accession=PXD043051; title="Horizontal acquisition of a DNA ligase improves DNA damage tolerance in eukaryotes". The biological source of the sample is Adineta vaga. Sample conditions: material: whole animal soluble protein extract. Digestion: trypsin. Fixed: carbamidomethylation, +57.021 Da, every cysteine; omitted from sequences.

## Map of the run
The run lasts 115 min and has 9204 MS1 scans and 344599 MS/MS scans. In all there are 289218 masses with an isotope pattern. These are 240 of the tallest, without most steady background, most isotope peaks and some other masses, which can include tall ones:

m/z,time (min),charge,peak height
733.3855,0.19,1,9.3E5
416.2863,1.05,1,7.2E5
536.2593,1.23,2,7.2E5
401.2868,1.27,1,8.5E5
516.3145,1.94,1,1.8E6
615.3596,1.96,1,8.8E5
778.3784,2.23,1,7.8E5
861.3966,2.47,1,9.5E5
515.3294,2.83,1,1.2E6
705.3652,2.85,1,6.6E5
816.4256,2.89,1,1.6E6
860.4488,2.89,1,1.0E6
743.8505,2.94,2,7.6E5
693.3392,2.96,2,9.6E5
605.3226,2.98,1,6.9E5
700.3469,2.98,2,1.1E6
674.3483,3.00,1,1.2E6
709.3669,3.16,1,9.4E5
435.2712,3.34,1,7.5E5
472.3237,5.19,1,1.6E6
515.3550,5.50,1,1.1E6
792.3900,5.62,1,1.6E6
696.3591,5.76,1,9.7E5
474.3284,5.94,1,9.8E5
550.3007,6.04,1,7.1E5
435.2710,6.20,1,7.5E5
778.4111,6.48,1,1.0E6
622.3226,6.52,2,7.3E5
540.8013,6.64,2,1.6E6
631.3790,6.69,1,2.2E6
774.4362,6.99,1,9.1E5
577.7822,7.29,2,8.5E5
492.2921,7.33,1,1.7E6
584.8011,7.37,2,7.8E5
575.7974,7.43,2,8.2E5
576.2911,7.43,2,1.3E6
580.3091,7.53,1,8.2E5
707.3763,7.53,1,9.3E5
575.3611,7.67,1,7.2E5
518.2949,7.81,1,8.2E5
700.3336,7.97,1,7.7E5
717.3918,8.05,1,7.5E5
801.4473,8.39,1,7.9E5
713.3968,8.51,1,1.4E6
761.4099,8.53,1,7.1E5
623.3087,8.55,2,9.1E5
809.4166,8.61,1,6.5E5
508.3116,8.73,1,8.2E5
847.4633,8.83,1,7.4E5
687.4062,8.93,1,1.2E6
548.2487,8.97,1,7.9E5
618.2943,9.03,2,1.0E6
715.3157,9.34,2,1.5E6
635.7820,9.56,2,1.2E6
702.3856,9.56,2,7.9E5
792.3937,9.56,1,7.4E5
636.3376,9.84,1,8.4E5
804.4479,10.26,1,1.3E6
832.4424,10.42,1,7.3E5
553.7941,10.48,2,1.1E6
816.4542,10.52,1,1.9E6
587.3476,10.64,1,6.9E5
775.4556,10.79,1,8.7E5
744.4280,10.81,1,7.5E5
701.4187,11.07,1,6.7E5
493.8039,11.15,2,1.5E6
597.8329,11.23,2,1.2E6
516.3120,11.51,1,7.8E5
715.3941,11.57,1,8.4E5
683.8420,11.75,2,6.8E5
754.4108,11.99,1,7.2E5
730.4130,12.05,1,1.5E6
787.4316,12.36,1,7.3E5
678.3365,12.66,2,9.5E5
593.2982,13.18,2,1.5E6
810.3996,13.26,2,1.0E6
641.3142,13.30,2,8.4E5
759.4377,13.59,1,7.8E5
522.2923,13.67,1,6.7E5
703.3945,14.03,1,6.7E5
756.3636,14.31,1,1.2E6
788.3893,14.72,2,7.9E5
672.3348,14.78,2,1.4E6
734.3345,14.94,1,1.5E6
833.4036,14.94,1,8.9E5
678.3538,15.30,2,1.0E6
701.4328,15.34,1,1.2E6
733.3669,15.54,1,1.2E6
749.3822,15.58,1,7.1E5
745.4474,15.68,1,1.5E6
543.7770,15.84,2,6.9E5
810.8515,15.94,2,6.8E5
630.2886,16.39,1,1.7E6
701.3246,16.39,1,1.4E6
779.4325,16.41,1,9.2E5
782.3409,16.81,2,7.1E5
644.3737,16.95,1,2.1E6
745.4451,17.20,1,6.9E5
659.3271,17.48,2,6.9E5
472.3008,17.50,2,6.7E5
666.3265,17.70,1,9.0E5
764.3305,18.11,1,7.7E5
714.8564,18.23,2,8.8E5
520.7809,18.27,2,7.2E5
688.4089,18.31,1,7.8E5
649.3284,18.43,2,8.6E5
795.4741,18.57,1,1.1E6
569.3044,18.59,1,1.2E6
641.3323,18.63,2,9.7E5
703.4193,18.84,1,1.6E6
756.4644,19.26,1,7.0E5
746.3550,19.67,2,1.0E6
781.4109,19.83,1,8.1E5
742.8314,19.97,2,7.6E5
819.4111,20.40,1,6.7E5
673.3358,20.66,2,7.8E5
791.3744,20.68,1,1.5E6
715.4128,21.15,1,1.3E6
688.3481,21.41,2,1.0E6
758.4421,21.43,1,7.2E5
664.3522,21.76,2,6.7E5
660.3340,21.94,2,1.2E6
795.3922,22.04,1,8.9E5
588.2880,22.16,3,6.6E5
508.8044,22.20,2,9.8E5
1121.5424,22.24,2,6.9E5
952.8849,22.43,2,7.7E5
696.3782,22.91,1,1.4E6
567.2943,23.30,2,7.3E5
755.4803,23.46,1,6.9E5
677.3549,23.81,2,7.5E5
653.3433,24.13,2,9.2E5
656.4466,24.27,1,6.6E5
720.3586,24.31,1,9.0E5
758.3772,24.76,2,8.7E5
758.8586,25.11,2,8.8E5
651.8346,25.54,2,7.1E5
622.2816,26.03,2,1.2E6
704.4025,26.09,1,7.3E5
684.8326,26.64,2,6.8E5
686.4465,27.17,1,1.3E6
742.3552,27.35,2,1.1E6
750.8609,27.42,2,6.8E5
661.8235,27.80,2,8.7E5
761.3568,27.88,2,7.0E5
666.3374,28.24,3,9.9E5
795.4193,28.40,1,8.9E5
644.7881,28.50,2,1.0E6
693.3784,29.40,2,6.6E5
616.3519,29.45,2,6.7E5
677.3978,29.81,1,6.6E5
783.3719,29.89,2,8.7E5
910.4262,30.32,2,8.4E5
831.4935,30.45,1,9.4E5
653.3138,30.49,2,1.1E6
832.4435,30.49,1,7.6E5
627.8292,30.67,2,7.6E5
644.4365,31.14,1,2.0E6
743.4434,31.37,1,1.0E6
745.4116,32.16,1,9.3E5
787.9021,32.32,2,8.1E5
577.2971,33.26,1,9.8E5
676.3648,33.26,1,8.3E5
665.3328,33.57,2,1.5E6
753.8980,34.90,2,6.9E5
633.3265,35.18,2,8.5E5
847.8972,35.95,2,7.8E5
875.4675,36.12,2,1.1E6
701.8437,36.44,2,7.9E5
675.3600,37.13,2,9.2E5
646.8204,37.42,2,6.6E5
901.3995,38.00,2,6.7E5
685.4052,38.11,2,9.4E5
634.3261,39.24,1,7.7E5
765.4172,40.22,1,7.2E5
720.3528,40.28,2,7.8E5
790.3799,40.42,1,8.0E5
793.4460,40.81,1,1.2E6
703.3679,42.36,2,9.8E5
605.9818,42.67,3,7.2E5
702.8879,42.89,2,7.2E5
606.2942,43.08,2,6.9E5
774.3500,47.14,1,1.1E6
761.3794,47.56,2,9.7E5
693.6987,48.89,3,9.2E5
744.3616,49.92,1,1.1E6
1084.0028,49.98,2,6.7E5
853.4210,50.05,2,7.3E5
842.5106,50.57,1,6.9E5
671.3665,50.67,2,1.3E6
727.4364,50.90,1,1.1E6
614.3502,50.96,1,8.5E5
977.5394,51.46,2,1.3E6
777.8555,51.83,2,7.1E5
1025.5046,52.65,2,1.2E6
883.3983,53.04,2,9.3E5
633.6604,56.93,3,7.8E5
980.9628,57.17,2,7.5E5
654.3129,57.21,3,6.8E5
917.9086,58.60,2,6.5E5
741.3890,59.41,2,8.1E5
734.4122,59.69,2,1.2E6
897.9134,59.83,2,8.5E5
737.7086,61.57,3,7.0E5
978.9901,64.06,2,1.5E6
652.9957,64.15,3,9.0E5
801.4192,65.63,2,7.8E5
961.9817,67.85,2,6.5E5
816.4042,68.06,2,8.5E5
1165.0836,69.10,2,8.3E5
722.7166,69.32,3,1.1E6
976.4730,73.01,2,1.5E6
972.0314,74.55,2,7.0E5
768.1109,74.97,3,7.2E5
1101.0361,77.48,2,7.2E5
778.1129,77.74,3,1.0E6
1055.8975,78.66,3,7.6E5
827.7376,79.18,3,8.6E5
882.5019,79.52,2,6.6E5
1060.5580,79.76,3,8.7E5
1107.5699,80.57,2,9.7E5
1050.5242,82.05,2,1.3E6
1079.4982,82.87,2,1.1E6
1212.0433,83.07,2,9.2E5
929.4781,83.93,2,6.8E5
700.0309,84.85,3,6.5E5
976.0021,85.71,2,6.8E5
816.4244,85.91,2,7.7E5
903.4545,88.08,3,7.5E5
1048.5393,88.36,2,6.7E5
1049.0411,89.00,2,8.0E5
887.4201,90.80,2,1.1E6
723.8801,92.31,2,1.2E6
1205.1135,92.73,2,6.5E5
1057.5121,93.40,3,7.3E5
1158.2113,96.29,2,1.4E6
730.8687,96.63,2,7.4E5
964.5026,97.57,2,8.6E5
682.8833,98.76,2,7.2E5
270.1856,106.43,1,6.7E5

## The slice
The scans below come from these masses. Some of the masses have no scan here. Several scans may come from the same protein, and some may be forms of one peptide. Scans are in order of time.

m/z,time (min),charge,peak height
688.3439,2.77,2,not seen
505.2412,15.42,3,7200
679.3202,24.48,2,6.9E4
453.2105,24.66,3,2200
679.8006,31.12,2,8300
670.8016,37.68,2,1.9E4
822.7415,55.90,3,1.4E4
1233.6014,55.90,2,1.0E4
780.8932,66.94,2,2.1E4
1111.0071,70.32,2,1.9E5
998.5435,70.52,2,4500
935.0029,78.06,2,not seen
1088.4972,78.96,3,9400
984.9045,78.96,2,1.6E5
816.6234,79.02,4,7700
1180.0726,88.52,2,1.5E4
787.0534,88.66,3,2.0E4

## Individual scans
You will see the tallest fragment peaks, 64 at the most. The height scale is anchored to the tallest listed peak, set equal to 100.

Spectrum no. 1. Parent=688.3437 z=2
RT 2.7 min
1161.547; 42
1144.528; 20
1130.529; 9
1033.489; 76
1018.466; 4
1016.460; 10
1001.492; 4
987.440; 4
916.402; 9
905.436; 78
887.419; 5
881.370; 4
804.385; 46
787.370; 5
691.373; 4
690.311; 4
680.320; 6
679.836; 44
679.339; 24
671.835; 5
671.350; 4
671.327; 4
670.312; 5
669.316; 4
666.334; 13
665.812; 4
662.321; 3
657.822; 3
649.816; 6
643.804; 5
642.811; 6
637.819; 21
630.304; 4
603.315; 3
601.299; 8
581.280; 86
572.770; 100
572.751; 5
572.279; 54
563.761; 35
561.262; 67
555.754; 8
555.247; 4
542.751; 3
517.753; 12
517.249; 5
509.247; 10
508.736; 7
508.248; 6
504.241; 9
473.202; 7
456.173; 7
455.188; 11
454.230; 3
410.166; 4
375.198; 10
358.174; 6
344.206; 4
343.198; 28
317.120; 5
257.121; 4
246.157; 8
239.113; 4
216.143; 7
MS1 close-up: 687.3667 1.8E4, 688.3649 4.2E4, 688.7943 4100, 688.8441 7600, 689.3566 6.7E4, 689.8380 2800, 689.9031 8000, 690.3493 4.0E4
Best candidate: TIQQTDKGEEAR
Match confidence: very strong, 99%
Lower-ranked matches: -
Assigned peaks: y(2) at 246.157, b(3) at 343.198, y(3)-NH3 at 358.174, y(3) at 375.198, b(4)-NH3 at 454.230, internal-QQTD at 473.202, y(4) at 504.241, y(9)-H2O(2+) at 508.248, y(9)-NH3(2+) at 508.736, y(9)(2+) at 517.249, y(5) at 561.262, y(10)-H2O(2+) at 572.279, y(10)-NH3(2+) at 572.770, y(10)(2+) at 581.280, y(11)(2+) at 637.819, b(6)-H2O at 669.316, b(6)-NH3 at 670.312, y(6)-H2O at 671.350, prec-H2O(2+) at 679.339, prec-NH3(2+) at 679.836, y(7)-NH3 at 787.370, y(7) at 804.385, y(8)-H2O at 887.419, y(8) at 905.436, b(9) at 1001.492, y(9)-NH3 at 1016.460, y(9) at 1033.489, b(10) at 1130.529, y(10)-NH3 at 1144.528, y(10) at 1161.547

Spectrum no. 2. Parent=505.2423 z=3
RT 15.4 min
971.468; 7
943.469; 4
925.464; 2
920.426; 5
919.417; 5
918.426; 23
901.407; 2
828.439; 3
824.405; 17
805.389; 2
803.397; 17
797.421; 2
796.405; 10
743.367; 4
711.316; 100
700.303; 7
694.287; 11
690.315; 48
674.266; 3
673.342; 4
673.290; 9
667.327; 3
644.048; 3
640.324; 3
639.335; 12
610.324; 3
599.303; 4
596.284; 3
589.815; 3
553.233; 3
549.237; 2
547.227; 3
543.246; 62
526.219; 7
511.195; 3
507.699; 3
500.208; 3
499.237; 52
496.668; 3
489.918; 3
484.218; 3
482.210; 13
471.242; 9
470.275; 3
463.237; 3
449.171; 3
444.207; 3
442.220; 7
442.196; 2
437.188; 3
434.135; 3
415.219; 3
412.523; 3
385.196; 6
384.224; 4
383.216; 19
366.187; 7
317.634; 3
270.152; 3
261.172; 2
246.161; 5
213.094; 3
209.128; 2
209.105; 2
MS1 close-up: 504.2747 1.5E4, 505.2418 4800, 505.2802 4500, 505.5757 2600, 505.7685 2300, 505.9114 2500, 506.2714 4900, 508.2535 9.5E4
Best candidate: RNNGGPDLFCHAR
Match confidence: very strong, 99%
Lower-ranked matches: -
Assigned peaks: internal-HA at 209.105, y(2) at 246.161, y(3)-NH3 at 366.187, y(3) at 383.216, b(3) at 385.196, b(4) at 442.220, a(5) at 471.242, b(5)-NH3 at 482.210, b(5) at 499.237, y(4)-NH3 at 526.219, y(4) at 543.246, b(6) at 596.284, y(5)-NH3 at 673.290, y(5) at 690.315, b(7)-NH3 at 694.287, b(7) at 711.316, a(8) at 796.405, y(6) at 803.397, b(8) at 824.405, y(7)-NH3 at 901.407, y(7) at 918.426, b(9) at 971.468

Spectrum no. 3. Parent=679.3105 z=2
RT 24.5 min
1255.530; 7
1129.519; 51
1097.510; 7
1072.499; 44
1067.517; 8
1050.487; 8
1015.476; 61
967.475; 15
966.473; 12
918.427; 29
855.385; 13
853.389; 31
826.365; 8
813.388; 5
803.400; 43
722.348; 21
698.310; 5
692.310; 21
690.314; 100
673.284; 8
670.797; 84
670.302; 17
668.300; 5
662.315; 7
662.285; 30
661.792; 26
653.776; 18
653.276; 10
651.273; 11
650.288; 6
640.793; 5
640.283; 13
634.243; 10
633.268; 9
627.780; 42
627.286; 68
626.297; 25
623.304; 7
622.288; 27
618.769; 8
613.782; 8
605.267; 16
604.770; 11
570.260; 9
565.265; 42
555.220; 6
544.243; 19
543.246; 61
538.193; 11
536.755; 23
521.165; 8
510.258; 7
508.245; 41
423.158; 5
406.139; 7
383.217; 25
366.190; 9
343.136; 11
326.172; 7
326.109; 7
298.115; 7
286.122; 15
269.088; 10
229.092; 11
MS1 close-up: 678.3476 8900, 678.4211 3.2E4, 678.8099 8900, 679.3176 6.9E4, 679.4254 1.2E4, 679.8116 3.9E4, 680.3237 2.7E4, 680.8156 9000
Compared with scan 2, this peptide measures about 156.10 Da lighter. Recurring here: that scan's y(3), y(4), y(5), y(6) and y(7). Shifted by that mass: scan 2's b(3) to 229.092 (b(2) here), b(5) to 343.136 (b(4) here), b(7) to 555.220 (b(6) here), b(8) to 668.300 (b(7) here).
Best candidate: NNGGPDLFCHAR
Match confidence: very strong, 99%
Lower-ranked matches: -
Assigned peaks: b(2) at 229.092, b(3)-NH3 at 269.088, b(4)-NH3 at 326.109, internal-PDL at 326.172, b(4) at 343.136, y(3)-NH3 at 366.190, y(3) at 383.217, b(5)-NH3 at 423.158, y(8)(2+) at 508.245, y(9)(2+) at 536.755, b(6)-NH3 at 538.193, y(4) at 543.246, b(6) at 555.220, y(10)(2+) at 565.265, y(11)(2+) at 622.288, internal-PDLFC at 633.268, b(7)-H2O at 650.288, b(7)-NH3 at 651.273, b(7) at 668.300, prec-H2O(2+) at 670.302, prec-NH3(2+) at 670.797, y(5)-NH3 at 673.284, y(5) at 690.314, y(6) at 803.400, y(7) at 918.427, y(8) at 1015.476, y(9) at 1072.499, y(10) at 1129.519

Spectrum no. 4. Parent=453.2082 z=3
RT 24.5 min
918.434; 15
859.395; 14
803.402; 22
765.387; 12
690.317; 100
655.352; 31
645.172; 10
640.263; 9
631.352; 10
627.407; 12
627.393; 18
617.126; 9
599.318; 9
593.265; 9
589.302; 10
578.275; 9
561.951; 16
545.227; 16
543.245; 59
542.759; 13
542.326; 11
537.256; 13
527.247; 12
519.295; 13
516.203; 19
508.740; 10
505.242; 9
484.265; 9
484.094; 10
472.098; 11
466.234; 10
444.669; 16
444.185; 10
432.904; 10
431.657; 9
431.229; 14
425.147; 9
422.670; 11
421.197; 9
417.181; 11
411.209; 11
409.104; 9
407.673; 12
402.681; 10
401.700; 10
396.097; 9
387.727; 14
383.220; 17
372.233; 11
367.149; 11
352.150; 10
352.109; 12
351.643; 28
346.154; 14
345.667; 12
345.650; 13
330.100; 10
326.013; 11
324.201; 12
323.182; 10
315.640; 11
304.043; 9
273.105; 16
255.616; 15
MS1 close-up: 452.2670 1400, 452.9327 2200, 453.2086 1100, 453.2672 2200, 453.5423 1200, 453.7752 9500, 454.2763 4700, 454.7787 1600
The same neutral mass as scan 3, in a different charge state and at about the same time. The peaks in common include that scan's y(3), y(4), y(5), y(6) and y(7).
Best candidate: NNGGPDLFCHAR
Match confidence: strong, 90%
Lower-ranked matches: -
Assigned peaks: y(5)(2+) at 345.667, y(3) at 383.220, internal-LFC at 421.197, internal-FCHA at 516.203, y(4) at 543.245, y(5) at 690.317, y(6) at 803.402, y(7) at 918.434

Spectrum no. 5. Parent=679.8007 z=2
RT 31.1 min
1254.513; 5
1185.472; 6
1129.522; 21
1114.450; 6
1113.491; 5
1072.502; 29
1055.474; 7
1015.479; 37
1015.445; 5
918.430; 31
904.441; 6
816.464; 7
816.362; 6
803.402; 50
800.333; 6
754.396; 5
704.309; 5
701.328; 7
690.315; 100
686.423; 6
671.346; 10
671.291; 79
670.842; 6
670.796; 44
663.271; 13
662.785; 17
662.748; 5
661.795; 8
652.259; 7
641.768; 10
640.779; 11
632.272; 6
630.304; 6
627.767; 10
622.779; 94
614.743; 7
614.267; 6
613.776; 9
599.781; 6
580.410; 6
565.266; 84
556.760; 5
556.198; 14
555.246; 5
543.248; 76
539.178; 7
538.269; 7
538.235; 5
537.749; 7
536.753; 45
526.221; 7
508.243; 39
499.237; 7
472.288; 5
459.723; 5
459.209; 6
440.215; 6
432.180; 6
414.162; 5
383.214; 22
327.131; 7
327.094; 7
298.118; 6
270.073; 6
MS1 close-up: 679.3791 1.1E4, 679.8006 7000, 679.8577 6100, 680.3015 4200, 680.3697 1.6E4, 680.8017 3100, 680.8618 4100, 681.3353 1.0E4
Best candidate: NDGGPDLFCHAR
Match confidence: very strong, 99%
Lower-ranked matches: -
Assigned peaks: b(3)-NH3 at 270.073, b(4)-NH3 at 327.094, internal-DGGP at 327.131, y(3) at 383.214, y(7)(2+) at 459.723, y(8)-H2O(2+) at 499.237, y(8)(2+) at 508.243, y(4)-NH3 at 526.221, y(9)(2+) at 536.753, b(6)-NH3 at 539.178, y(4) at 543.248, b(6) at 556.198, y(10)(2+) at 565.266, y(11)-H2O(2+) at 613.776, y(11)-NH3(2+) at 614.267, y(11)(2+) at 622.779, b(7)-NH3 at 652.259, prec-H2O(2+) at 670.796, prec-NH3(2+) at 671.291, y(5) at 690.315, y(6) at 803.402, b(8) at 816.362, y(7) at 918.430, y(8) at 1015.479, y(9)-NH3 at 1055.474, y(9) at 1072.502, y(10) at 1129.522

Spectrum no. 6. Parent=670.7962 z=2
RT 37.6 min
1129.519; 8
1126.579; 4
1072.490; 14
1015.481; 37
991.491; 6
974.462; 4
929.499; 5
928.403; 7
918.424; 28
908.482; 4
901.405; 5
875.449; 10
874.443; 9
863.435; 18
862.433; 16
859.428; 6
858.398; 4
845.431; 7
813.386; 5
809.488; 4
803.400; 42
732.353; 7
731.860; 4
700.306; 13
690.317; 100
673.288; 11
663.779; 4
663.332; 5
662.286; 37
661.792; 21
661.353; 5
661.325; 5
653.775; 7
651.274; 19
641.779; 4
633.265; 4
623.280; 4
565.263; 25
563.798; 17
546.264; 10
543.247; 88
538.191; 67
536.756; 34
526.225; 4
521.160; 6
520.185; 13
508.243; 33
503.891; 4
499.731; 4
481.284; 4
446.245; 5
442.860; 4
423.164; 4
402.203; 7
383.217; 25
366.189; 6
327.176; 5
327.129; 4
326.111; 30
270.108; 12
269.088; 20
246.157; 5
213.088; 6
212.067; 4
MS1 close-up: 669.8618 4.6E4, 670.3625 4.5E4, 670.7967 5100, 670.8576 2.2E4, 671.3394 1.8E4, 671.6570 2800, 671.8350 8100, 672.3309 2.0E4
Best candidate: N(-nh3)NGGPDLFCHAR
Match confidence: very weak, 35%
Lower-ranked matches: NN(-nh3)GGPDLFCHAR (very weak, 35%)
The doubt is over which residue is modified.
Assigned peaks (best match): b(2) at 212.067, internal-PD at 213.088, y(2) at 246.157, b(3) at 269.088, internal-GPD at 270.108, b(4) at 326.111, internal-GGPD at 327.129, y(3)-NH3 at 366.189, y(3) at 383.217, y(6)(2+) at 402.203, b(5) at 423.164, y(8)-NH3(2+) at 499.731, y(8)(2+) at 508.243, b(6)-H2O at 520.185, b(6)-NH3 at 521.160, y(4)-NH3 at 526.225, y(9)(2+) at 536.756, b(6) at 538.191, y(4) at 543.247, y(10)(2+) at 565.263, a(7) at 623.280, b(7)-H2O at 633.265, b(7) at 651.274, prec-H2O(2+) at 661.792, prec-NH3(2+) at 662.286, y(5)-NH3 at 673.288, y(5) at 690.317, y(6) at 803.400, y(7)-NH3 at 901.405, y(7) at 918.424, y(8) at 1015.481, y(10) at 1129.519

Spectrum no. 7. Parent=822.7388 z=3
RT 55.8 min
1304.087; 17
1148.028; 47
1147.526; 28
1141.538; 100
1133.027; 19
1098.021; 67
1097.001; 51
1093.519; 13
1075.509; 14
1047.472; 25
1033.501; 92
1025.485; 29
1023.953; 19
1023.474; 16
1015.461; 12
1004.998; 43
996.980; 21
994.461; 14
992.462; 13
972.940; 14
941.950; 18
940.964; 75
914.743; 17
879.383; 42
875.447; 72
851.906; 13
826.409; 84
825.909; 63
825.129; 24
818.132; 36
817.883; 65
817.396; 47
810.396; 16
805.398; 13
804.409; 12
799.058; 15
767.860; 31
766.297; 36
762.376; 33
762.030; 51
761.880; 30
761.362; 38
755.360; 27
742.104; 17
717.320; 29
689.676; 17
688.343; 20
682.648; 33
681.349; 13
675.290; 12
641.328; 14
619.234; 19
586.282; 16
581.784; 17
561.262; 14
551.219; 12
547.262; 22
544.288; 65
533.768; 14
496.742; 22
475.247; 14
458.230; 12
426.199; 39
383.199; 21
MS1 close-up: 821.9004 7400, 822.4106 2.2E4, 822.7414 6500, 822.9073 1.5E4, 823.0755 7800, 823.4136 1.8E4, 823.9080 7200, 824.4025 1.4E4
Best candidate: SLTEGQTVQFTIQQTDKGEEAR
Match confidence: strong, 90%
Lower-ranked matches: -
Assigned peaks: y(5) at 561.262, y(12)(2+) at 688.343, y(13)(2+) at 761.880, y(13)(2+) M+1 at 762.376, y(14)-NH3(2+) at 817.396, y(14)(2+) at 825.909, y(14)(2+) M+1 at 826.409, y(15)(2+) at 875.447, y(9) at 1033.501

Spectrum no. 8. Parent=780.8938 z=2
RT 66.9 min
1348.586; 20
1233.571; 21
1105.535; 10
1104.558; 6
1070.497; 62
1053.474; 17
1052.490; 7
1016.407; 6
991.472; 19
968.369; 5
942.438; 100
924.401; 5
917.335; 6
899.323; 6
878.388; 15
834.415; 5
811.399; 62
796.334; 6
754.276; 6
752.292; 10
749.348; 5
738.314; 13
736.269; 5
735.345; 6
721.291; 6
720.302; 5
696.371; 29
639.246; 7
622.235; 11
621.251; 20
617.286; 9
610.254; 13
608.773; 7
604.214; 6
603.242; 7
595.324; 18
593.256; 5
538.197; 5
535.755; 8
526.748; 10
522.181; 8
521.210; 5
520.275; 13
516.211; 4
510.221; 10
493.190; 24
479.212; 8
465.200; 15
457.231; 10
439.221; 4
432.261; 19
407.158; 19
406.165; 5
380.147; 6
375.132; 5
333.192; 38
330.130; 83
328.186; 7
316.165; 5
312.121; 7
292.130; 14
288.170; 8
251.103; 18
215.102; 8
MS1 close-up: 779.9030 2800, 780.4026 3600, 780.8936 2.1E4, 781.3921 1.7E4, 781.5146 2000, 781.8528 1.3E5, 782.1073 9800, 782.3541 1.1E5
Best candidate: EVVEILENDPEFK
Match confidence: strong, 90%
Lower-ranked matches: -
Assigned peaks: b(3) at 328.186, b(4)-H2O at 439.221, b(4) at 457.231, y(4) at 520.275, y(5)-H2O at 617.286, y(6) at 749.348, y(7) at 878.388, y(8) at 991.472, y(9) at 1104.558
Probably mixed in: DVDYQMDTYVWK [z=2] - b(2) at 215.102, b(3) at 330.130, y(2) at 333.192, y(3) at 432.261, b(4) at 493.190, y(4) at 595.324, b(5) at 621.251, y(5) at 696.371, b(6) at 752.292, y(6) at 811.399, y(7) at 942.438, b(8) at 968.369, y(8) at 1070.497, y(10) at 1348.586

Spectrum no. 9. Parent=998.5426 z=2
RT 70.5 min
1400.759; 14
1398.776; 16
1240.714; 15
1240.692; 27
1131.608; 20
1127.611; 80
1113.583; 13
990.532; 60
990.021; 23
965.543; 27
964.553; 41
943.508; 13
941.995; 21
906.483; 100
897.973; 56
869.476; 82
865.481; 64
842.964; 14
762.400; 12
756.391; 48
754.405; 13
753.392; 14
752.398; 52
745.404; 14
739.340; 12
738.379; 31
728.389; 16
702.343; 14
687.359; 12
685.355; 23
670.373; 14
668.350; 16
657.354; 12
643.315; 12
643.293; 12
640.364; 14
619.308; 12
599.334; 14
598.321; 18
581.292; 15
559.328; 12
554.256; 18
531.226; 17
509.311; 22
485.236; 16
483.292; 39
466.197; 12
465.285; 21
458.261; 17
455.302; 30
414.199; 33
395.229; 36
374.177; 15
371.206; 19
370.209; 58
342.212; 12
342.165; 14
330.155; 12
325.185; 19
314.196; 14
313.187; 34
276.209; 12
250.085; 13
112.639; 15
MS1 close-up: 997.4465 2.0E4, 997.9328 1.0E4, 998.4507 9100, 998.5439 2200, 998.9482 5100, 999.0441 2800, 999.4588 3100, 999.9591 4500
Best candidate: LAQGIDSALYVINEAYKK
Match confidence: very strong, 99%
Lower-ranked matches: -
Assigned peaks: b(3) at 313.187, a(4) at 342.212, b(4) at 370.209, internal-QGID at 414.199, a(5) at 455.302, b(5)-H2O at 465.285, b(5) at 483.292, y(4) at 509.311, b(6)-NH3 at 581.292, b(6) at 598.321, a(7) at 657.354, b(7) at 685.355, b(8)-H2O at 738.379, y(6) at 752.398, b(8) at 756.391, y(7) at 865.481, b(9) at 869.476, y(16)-NH3(2+) at 897.973, y(16)(2+) at 906.483, y(17)(2+) at 941.995, y(8) at 964.553, prec-NH3(2+) at 990.021, b(11)-H2O at 1113.583, y(9) at 1127.611, b(11) at 1131.608, y(10) at 1240.692, y(12) at 1398.776

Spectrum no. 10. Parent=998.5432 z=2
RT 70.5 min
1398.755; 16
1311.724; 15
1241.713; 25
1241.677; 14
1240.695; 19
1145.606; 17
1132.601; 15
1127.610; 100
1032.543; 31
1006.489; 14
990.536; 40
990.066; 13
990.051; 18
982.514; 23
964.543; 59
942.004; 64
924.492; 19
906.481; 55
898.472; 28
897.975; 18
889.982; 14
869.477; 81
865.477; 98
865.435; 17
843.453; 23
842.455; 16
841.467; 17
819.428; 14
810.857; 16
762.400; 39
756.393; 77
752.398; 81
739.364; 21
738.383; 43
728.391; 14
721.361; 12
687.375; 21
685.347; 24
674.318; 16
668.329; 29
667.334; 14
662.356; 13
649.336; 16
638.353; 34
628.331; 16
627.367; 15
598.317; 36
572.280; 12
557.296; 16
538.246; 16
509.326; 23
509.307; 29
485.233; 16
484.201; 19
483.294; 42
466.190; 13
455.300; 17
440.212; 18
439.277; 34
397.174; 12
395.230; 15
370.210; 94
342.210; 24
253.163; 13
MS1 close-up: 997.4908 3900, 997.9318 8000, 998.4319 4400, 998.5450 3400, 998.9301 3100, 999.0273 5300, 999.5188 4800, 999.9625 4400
The same precursor as scan 9 and at about the same time. The peaks in common include that scan's y(6), y(7), y(8), y(9), y(10), y(12), y(16)(2+) and y(17)(2+).
Best candidate: LAQGIDSALYVINEAYKK
Match confidence: very strong, 99%
Lower-ranked matches: -
Assigned peaks: b(4) at 370.210, a(5) at 455.300, b(5) at 483.294, y(4) at 509.307, b(6) at 598.317, y(5) at 638.353, b(7)-H2O at 667.334, b(7)-NH3 at 668.329, b(7) at 685.347, a(8) at 728.391, b(8)-H2O at 738.383, b(8)-NH3 at 739.364, y(6) at 752.398, b(8) at 756.393, y(15)(2+) at 842.455, y(7) at 865.477, b(9) at 869.477, y(16)-NH3(2+) at 897.975, y(16)-NH3(2+) M+1 at 898.472, y(16)(2+) at 906.481, y(17)(2+) at 942.004, y(8) at 964.543, b(10) at 1032.543, y(9) at 1127.610, y(10) at 1240.695, y(11) at 1311.724, y(12) at 1398.755

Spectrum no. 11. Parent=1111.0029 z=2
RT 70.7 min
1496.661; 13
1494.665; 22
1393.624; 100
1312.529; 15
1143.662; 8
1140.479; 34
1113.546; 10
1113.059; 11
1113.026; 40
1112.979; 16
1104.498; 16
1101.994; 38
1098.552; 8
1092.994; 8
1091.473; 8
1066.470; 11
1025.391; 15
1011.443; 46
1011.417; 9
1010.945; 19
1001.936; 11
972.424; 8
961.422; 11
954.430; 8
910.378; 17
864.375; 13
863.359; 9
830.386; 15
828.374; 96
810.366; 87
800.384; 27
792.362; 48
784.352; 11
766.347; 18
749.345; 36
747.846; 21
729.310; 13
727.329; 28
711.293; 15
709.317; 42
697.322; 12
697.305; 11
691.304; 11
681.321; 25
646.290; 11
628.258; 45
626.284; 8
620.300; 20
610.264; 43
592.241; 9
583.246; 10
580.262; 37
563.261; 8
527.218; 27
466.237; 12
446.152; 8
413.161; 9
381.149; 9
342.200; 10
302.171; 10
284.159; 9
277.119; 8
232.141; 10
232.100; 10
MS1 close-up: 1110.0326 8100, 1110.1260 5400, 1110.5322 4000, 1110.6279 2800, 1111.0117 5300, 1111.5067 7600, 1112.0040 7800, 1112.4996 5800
Best candidate: TLSYDFTPGVEFDETTADGR
Match confidence: very strong, 99%
Lower-ranked matches: -
Assigned peaks: y(2) at 232.141, internal-EF at 277.119, b(3)-H2O at 284.159, b(3) at 302.171, internal-YDFT at 527.218, b(5) at 580.262, y(6) at 620.300, y(13)(2+) at 697.322, b(6)-H2O at 709.317, b(6) at 727.329, y(14)(2+) at 747.846, y(7) at 749.345, a(7) at 800.384, b(7)-H2O at 810.366, b(7) at 828.374, y(8) at 864.375, y(9) at 1011.443, prec-H2O(2+) at 1101.994, y(10) at 1140.479, y(13) at 1393.624, y(14) at 1494.665

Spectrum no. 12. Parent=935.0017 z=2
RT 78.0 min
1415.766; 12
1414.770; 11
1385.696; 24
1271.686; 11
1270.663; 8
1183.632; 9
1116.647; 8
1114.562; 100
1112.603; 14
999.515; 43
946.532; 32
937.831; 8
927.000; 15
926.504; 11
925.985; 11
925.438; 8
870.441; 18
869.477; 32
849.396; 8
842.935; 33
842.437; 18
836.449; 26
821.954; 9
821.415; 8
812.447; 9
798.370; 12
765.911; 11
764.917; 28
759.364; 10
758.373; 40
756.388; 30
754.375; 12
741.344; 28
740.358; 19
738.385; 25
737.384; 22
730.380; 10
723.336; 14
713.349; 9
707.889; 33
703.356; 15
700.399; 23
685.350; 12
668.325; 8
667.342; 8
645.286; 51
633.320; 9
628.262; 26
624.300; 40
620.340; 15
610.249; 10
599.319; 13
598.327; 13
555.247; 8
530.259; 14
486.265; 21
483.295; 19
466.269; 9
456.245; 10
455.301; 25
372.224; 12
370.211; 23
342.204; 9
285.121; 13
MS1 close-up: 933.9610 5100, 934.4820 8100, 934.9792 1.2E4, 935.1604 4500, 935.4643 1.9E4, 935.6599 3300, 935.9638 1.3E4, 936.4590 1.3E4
Best candidate: LAQGIDSALYVINEAYK via the M+1 peak
Match confidence: very strong, 99%
Lower-ranked matches: -
Assigned peaks: b(4) at 370.211, a(5) at 455.301, internal-VINE at 456.245, b(5)-NH3 at 466.269, b(5) at 483.295, b(6) at 598.327, y(5) at 624.300, b(7)-H2O at 667.342, b(7)-NH3 at 668.325, b(7) at 685.350, y(6) at 737.384, b(8)-H2O at 738.385, b(8) at 756.388, y(7) at 836.449, y(15)(2+) at 842.437, y(15)(2+) M+1 at 842.935, b(9) at 869.477, prec-NH3(2+) at 925.985, y(8) at 999.515, y(9) at 1112.603, b(11)-NH3 at 1114.562, y(10) at 1183.632, y(11) at 1270.663, y(12) at 1385.696

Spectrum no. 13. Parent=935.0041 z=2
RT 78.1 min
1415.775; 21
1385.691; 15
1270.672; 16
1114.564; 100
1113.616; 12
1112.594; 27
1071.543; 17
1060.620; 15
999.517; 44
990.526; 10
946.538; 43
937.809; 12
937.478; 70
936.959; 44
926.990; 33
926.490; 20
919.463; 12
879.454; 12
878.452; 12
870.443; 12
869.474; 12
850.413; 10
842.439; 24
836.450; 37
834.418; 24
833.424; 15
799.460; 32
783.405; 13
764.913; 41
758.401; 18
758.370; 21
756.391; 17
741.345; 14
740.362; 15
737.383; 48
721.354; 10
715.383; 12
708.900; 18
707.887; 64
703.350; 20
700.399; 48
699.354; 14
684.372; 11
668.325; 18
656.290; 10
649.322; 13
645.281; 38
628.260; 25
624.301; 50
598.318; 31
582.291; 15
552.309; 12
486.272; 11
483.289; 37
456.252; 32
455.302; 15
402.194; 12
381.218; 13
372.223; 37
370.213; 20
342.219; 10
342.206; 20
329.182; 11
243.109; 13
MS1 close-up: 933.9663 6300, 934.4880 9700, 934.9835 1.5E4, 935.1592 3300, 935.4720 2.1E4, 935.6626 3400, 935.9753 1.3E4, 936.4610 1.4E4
Best candidate: LAQGIDSALYVINEAYK via the M+1 peak
Match confidence: very strong, 99%
Lower-ranked matches: -
Assigned peaks: b(4) at 370.213, y(3) at 381.218, b(5) at 483.289, b(6) at 598.318, y(5) at 624.301, b(7)-NH3 at 668.325, y(6) at 737.383, b(8) at 756.391, y(15)-H2O(2+) at 833.424, y(7) at 836.450, y(15)(2+) at 842.439, b(9) at 869.474, y(8) at 999.517, y(9) at 1112.594, b(11)-H2O at 1113.616, b(11)-NH3 at 1114.564, y(11) at 1270.672, y(12) at 1385.691

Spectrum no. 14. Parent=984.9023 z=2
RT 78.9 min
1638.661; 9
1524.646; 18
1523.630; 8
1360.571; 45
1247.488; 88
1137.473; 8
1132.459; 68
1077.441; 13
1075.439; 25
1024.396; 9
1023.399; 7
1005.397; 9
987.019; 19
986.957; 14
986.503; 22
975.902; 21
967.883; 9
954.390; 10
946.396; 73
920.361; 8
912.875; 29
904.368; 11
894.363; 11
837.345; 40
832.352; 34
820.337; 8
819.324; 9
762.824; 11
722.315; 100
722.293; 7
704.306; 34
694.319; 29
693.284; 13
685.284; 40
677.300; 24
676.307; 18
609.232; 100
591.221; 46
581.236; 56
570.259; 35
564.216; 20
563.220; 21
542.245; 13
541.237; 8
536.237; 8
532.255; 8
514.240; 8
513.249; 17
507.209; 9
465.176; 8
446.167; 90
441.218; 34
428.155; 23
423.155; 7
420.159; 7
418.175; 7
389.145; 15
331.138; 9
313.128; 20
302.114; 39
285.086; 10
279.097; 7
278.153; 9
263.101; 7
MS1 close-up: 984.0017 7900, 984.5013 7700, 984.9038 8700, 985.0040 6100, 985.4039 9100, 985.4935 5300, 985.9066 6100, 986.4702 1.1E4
Best candidate: GSWDYLDGENFDEYMK
Match confidence: very strong, 99%
Lower-ranked matches: -
Assigned peaks: internal-FD at 263.101, y(2) at 278.153, internal-DY at 279.097, internal-WD at 302.114, b(3)-H2O at 313.128, b(3) at 331.138, internal-SWD at 389.145, a(4) at 418.175, b(4)-H2O at 428.155, y(3) at 441.218, b(4) at 446.167, internal-WDY at 465.176, internal-DYLD at 507.209, y(4) at 570.259, a(5) at 581.236, b(5)-H2O at 591.221, b(5) at 609.232, y(5) at 685.284, a(6) at 694.319, b(6)-H2O at 704.306, b(6) at 722.315, b(7)-H2O at 819.324, y(6) at 832.352, b(7) at 837.345, b(8) at 894.363, y(14)-NH3(2+) at 904.368, y(14)(2+) at 912.875, y(7) at 946.396, prec-H2O(2+) at 975.902, b(9)-H2O at 1005.397, b(9) at 1023.399, y(8) at 1075.439, y(9) at 1132.459, y(10) at 1247.488, y(11) at 1360.571, y(12) at 1523.630, y(13) at 1638.661

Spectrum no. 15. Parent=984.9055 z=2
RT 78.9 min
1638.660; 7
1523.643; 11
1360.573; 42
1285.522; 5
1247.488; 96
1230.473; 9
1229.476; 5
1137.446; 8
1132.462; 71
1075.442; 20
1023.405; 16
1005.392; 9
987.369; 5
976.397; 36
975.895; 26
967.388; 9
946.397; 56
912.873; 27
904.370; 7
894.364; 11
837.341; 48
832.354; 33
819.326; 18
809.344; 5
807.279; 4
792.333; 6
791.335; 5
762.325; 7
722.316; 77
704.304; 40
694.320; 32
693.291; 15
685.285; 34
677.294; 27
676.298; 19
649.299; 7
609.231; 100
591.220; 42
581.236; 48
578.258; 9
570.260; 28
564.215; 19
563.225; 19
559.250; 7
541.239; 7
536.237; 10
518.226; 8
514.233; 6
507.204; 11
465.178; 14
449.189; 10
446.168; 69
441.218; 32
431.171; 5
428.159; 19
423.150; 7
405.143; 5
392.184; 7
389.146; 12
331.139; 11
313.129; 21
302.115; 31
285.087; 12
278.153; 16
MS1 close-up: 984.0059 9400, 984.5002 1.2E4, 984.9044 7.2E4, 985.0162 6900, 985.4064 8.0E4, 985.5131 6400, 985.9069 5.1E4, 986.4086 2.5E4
Same precursor as scan 14 and at about the same time. Recurring here: scan 14's y(7), y(8), y(9), y(10), y(11), y(12), y(13) and y(14)(2+).
Best candidate: GSWDYLDGENFDEYMK
Match confidence: very strong, 99%
Lower-ranked matches: -
Assigned peaks: y(2) at 278.153, internal-WD at 302.115, b(3)-H2O at 313.129, b(3) at 331.139, internal-SWD at 389.146, internal-DYL at 392.184, b(4)-H2O at 428.159, y(3) at 441.218, b(4) at 446.168, internal-WDY at 465.178, y(4) at 570.260, internal-WDYL at 578.258, a(5) at 581.236, b(5)-H2O at 591.220, b(5) at 609.231, y(5) at 685.285, a(6) at 694.320, b(6)-H2O at 704.304, b(6) at 722.316, y(12)(2+) at 762.325, a(7) at 809.344, b(7)-H2O at 819.326, y(6) at 832.354, b(7) at 837.341, b(8) at 894.364, y(14)-NH3(2+) at 904.370, y(14)(2+) at 912.873, y(7) at 946.397, prec-H2O(2+) at 975.895, prec-NH3(2+) at 976.397, b(9)-H2O at 1005.392, b(9) at 1023.405, y(8) at 1075.442, y(9) at 1132.462, b(10) at 1137.446, y(10)-H2O at 1229.476, y(10)-NH3 at 1230.473, y(10) at 1247.488, y(11) at 1360.573, y(12) at 1523.643, y(13) at 1638.660

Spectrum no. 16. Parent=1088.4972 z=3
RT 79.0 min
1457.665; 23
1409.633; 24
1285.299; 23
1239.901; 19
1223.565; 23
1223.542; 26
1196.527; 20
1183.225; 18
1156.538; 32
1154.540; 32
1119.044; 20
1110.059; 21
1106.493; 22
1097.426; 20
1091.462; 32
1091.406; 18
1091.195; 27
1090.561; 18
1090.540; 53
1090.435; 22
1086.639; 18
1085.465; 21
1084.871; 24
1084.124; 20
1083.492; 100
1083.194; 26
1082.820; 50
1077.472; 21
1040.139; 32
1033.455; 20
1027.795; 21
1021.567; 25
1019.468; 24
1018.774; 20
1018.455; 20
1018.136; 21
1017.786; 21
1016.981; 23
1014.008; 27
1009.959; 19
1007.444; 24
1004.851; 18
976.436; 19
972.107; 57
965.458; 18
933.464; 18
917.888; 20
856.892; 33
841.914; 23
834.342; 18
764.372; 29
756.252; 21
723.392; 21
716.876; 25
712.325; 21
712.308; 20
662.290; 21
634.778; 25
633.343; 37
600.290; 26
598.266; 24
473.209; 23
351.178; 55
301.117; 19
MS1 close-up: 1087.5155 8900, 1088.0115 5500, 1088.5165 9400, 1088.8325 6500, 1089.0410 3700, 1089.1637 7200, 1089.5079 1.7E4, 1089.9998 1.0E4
Best candidate: VNHPGSVDQMEEVWENVDHLEADQFNPK
Match confidence: weak, 60%
Lower-ranked matches: -
Assigned peaks: b(3) at 351.178, y(5) at 633.343, b(12)(2+) at 662.290, b(16)-NH3(2+) at 917.888, b(18)(2+) at 1033.455, prec-NH3(3+) at 1082.820, y(19)-H2O(2+) at 1156.538

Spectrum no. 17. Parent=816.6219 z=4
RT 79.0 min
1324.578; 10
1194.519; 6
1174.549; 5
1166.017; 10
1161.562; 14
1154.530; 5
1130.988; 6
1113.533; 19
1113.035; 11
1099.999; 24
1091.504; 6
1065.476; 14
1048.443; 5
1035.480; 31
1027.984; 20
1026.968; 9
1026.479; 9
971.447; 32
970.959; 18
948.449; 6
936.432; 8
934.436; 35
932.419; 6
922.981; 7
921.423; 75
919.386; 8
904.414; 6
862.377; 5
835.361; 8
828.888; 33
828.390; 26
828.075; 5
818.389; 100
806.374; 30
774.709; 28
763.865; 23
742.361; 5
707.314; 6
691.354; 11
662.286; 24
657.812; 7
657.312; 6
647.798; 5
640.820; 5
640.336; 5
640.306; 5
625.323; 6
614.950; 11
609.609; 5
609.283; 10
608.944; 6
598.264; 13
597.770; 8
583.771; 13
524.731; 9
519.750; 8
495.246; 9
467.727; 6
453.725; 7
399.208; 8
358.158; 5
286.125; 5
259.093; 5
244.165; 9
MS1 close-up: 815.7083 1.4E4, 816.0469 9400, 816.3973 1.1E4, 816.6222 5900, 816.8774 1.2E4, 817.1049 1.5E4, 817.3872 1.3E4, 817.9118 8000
Best candidate: VNHPGSVDQMEEVWENVDHLEADQFNPK
Match confidence: strong, 90%
Lower-ranked matches: -
Assigned peaks: y(2) at 244.165, internal-EE at 259.093, internal-EEV at 358.158, b(9)(2+) at 467.727, b(10)-NH3(2+) at 524.731, b(11)(2+) at 597.770, y(11)(2+) at 657.312, y(11)(2+) M+1 at 657.812, b(12)(2+) at 662.286, b(7) at 691.354, y(13)(2+) at 763.865, b(8) at 806.374, y(14)(2+) at 828.390, y(14)(2+) M+1 at 828.888, y(15)(2+) at 921.423, b(9) at 934.436, y(8) at 948.449, y(16)(2+) at 970.959, y(17)-H2O(2+) at 1026.479, y(17)-NH3(2+) at 1026.968, y(17)(2+) at 1035.480, b(10)-NH3 at 1048.443, b(10) at 1065.476, y(18)-NH3(2+) at 1091.504, y(18)(2+) at 1099.999, b(11) at 1194.519

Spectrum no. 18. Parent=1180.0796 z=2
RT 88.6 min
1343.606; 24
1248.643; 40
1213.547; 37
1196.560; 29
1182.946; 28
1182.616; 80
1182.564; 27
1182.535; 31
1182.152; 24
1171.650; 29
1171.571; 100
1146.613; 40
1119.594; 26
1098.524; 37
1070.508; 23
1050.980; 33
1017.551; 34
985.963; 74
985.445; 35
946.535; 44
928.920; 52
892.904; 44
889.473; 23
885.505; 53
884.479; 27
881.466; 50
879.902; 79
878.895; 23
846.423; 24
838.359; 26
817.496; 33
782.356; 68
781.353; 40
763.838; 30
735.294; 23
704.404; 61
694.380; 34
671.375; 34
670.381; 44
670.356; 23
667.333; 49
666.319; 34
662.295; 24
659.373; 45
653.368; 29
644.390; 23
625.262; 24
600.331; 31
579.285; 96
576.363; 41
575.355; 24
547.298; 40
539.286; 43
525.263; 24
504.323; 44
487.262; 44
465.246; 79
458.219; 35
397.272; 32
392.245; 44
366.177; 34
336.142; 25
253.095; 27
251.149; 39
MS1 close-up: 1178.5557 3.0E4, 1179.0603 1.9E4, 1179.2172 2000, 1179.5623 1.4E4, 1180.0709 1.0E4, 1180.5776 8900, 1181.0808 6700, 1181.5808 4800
Best candidate: unassigned

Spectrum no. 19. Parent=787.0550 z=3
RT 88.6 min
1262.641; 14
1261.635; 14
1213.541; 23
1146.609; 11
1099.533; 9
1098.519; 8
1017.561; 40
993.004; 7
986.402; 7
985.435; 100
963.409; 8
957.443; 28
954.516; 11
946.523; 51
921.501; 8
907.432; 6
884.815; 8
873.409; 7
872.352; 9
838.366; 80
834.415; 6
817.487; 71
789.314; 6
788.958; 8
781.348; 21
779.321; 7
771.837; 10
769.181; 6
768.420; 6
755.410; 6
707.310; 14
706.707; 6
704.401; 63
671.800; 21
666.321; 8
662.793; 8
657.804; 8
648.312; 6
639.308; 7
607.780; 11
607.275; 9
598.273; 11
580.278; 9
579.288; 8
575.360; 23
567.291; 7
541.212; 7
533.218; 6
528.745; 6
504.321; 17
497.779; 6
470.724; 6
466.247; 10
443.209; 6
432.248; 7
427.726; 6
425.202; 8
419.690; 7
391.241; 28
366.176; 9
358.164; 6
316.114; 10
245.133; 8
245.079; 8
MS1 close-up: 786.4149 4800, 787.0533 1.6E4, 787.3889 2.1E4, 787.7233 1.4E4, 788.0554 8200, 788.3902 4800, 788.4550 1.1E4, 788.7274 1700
Best candidate: LH(ox)DINGDGFLDEAEIEALMLK
Match confidence: weak, 45%
Lower-ranked matches: -
Assigned peaks: internal-LM at 245.133, internal-DEA at 316.114, internal-LDE at 358.164, y(3) at 391.241, b(8)(2+) at 419.690, y(4) at 504.321, y(5) at 575.360, b(11)-H2O(2+) at 598.273, b(11)(2+) at 607.275, b(11)(2+) M+1 at 607.780, b(6)-H2O at 648.312, b(12)-H2O(2+) at 662.793, b(6) at 666.321, b(12)(2+) at 671.800, y(6) at 704.401, b(13)(2+) at 707.310, b(14)(2+) at 771.837, b(7) at 781.348, y(7) at 817.487, b(8) at 838.366, y(8) at 946.523, a(9) at 957.443, b(9) at 985.435, y(9) at 1017.561, b(10) at 1098.519, y(10) at 1146.609, b(11) at 1213.541, y(11) at 1261.635, y(11) M+1 at 1262.641

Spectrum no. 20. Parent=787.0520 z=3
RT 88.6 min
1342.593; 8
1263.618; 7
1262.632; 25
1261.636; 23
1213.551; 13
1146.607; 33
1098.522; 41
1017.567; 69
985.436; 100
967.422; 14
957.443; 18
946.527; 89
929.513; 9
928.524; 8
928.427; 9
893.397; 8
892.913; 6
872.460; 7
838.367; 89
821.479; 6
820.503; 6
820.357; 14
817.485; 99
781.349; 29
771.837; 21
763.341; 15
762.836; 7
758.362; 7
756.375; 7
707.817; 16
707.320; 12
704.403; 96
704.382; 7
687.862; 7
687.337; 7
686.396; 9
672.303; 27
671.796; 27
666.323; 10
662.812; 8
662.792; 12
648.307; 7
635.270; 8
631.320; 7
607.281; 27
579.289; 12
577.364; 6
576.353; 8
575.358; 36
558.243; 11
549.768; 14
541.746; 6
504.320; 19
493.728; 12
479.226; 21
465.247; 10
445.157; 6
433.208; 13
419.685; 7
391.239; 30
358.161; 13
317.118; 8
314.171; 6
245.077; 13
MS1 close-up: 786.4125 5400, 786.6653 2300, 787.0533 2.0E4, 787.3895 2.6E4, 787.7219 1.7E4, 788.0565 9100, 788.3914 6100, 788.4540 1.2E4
Best candidate: LH(ox)DINGDGFLDEAEIEALMLK
Match confidence: moderate, 65%
Lower-ranked matches: -
Assigned peaks: internal-DE at 245.077, internal-AEI at 314.171, internal-LDE at 358.161, y(3) at 391.239, b(8)(2+) at 419.685, internal-DGFL at 433.208, internal-DEAE at 445.157, y(8)-NH3(2+) at 465.247, y(4) at 504.320, b(10)(2+) at 549.768, y(5) at 575.358, b(11)(2+) at 607.281, y(11)(2+) at 631.320, b(6)-H2O at 648.307, b(12)-H2O(2+) at 662.792, b(6) at 666.323, b(12)(2+) at 671.796, b(12)(2+) M+1 at 672.303, y(6)-H2O at 686.396, y(12)(2+) at 687.862, y(6) at 704.403, b(13)(2+) at 707.320, b(13)(2+) M+1 at 707.817, b(14)-H2O(2+) at 762.836, b(7)-H2O at 763.341, b(14)(2+) at 771.837, b(7) at 781.349, y(7) at 817.485, b(8)-H2O at 820.357, b(8) at 838.367, b(16)(2+) at 892.913, b(17)(2+) at 928.427, y(8)-H2O at 928.524, y(8)-NH3 at 929.513, y(8) at 946.527, a(9) at 957.443, b(9)-H2O at 967.422, b(9) at 985.436, y(9) at 1017.567, b(10) at 1098.522, y(10) at 1146.607, b(11) at 1213.551, y(11) at 1261.636, y(11) M+1 at 1262.632, b(12) at 1342.593

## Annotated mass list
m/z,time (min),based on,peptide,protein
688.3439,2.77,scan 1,TIQQTDKGEEAR,CSD domain-containing protein (A0A813Y4Y8)
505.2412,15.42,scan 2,RNNGGPDLFCHAR,CSD domain-containing protein (A0A813Y4Y8)
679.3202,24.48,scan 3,NNGGPDLFCHAR,CSD domain-containing protein (A0A813Y4Y8)
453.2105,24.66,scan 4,NNGGPDLFCHAR,CSD domain-containing protein (A0A813Y4Y8)
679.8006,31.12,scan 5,NDGGPDLFCHAR,CSD domain-containing protein (A0A813Y4Y8) (or a close relative)
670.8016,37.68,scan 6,N(-nh3)NGGPDLFCHAR (only a guess),"CSD domain-containing protein (A0A813Y4Y8), if the peptide is right"
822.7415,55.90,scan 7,SLTEGQTVQFTIQQTDKGEEAR,CSD domain-containing protein (A0A813Y4Y8)
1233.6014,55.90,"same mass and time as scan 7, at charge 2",SLTEGQTVQFTIQQTDKGEEAR,CSD domain-containing protein (A0A813Y4Y8)
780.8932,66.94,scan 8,EVVEILENDPEFK,EF-hand domain-containing protein (A0A813ZPY3)
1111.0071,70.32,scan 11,TLSYDFTPGVEFDETTADGR,Lipocalin/cytosolic fatty-acid binding domain-containing protein (A0A818U4H2)
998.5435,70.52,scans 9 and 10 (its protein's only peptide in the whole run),LAQGIDSALYVINEAYKK,alpha-mannosidase (A0A818PM03) (rests on one peptide)
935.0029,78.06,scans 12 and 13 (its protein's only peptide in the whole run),LAQGIDSALYVINEAYK via the M+1 peak,alpha-mannosidase (A0A818PM03) (rests on one peptide)
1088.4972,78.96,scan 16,VNHPGSVDQMEEVWENVDHLEADQFNPK (uncertain),"EF-hand domain-containing protein (A0A813ZPY3), if the peptide is right"
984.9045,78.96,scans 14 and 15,GSWDYLDGENFDEYMK,Lipocalin/cytosolic fatty-acid binding domain-containing protein (A0A818U4H2)
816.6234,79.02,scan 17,VNHPGSVDQMEEVWENVDHLEADQFNPK,EF-hand domain-containing protein (A0A813ZPY3)
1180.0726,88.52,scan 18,no label,-
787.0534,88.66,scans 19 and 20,LH(ox)DINGDGFLDEAEIEALMLK (uncertain),"EF-hand domain-containing protein (A0A813ZPY3), if the peptide is right"

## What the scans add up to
- Scans 1, 2, 3, 4, 5 and 7: 5 peptides of CSD domain-containing protein (EDS130_LOCUS8672, A0A813Y4Y8, Adineta ricciae). These scans cover residues 1371-1383 and 1391-1412 of its 1503 residues. 1 of the peptides could also come from a close relative. Scan 6 may belong here too.
- Scans 8 and 17: 2 peptides of EF-hand domain-containing protein (XAT740_LOCUS8021, A0A813ZPY3, Adineta ricciae). These scans cover residues 55-67 and 224-251 of its 395 residues. Scans 16, 19 and 20 may belong here too.
- Scans 9, 10, 12 and 13: 2 peptides of alpha-mannosidase (JYZ213_LOCUS24045, A0A818PM03, Adineta steineri). These scans cover residues 437-454 of its 1385 residues.
- Scans 11, 14 and 15: 2 peptides of Lipocalin/cytosolic fatty-acid binding domain-containing protein (IZO911_LOCUS32956, A0A818U4H2, Adineta steineri). These scans cover residues 11-26 and 64-83 of its 139 residues.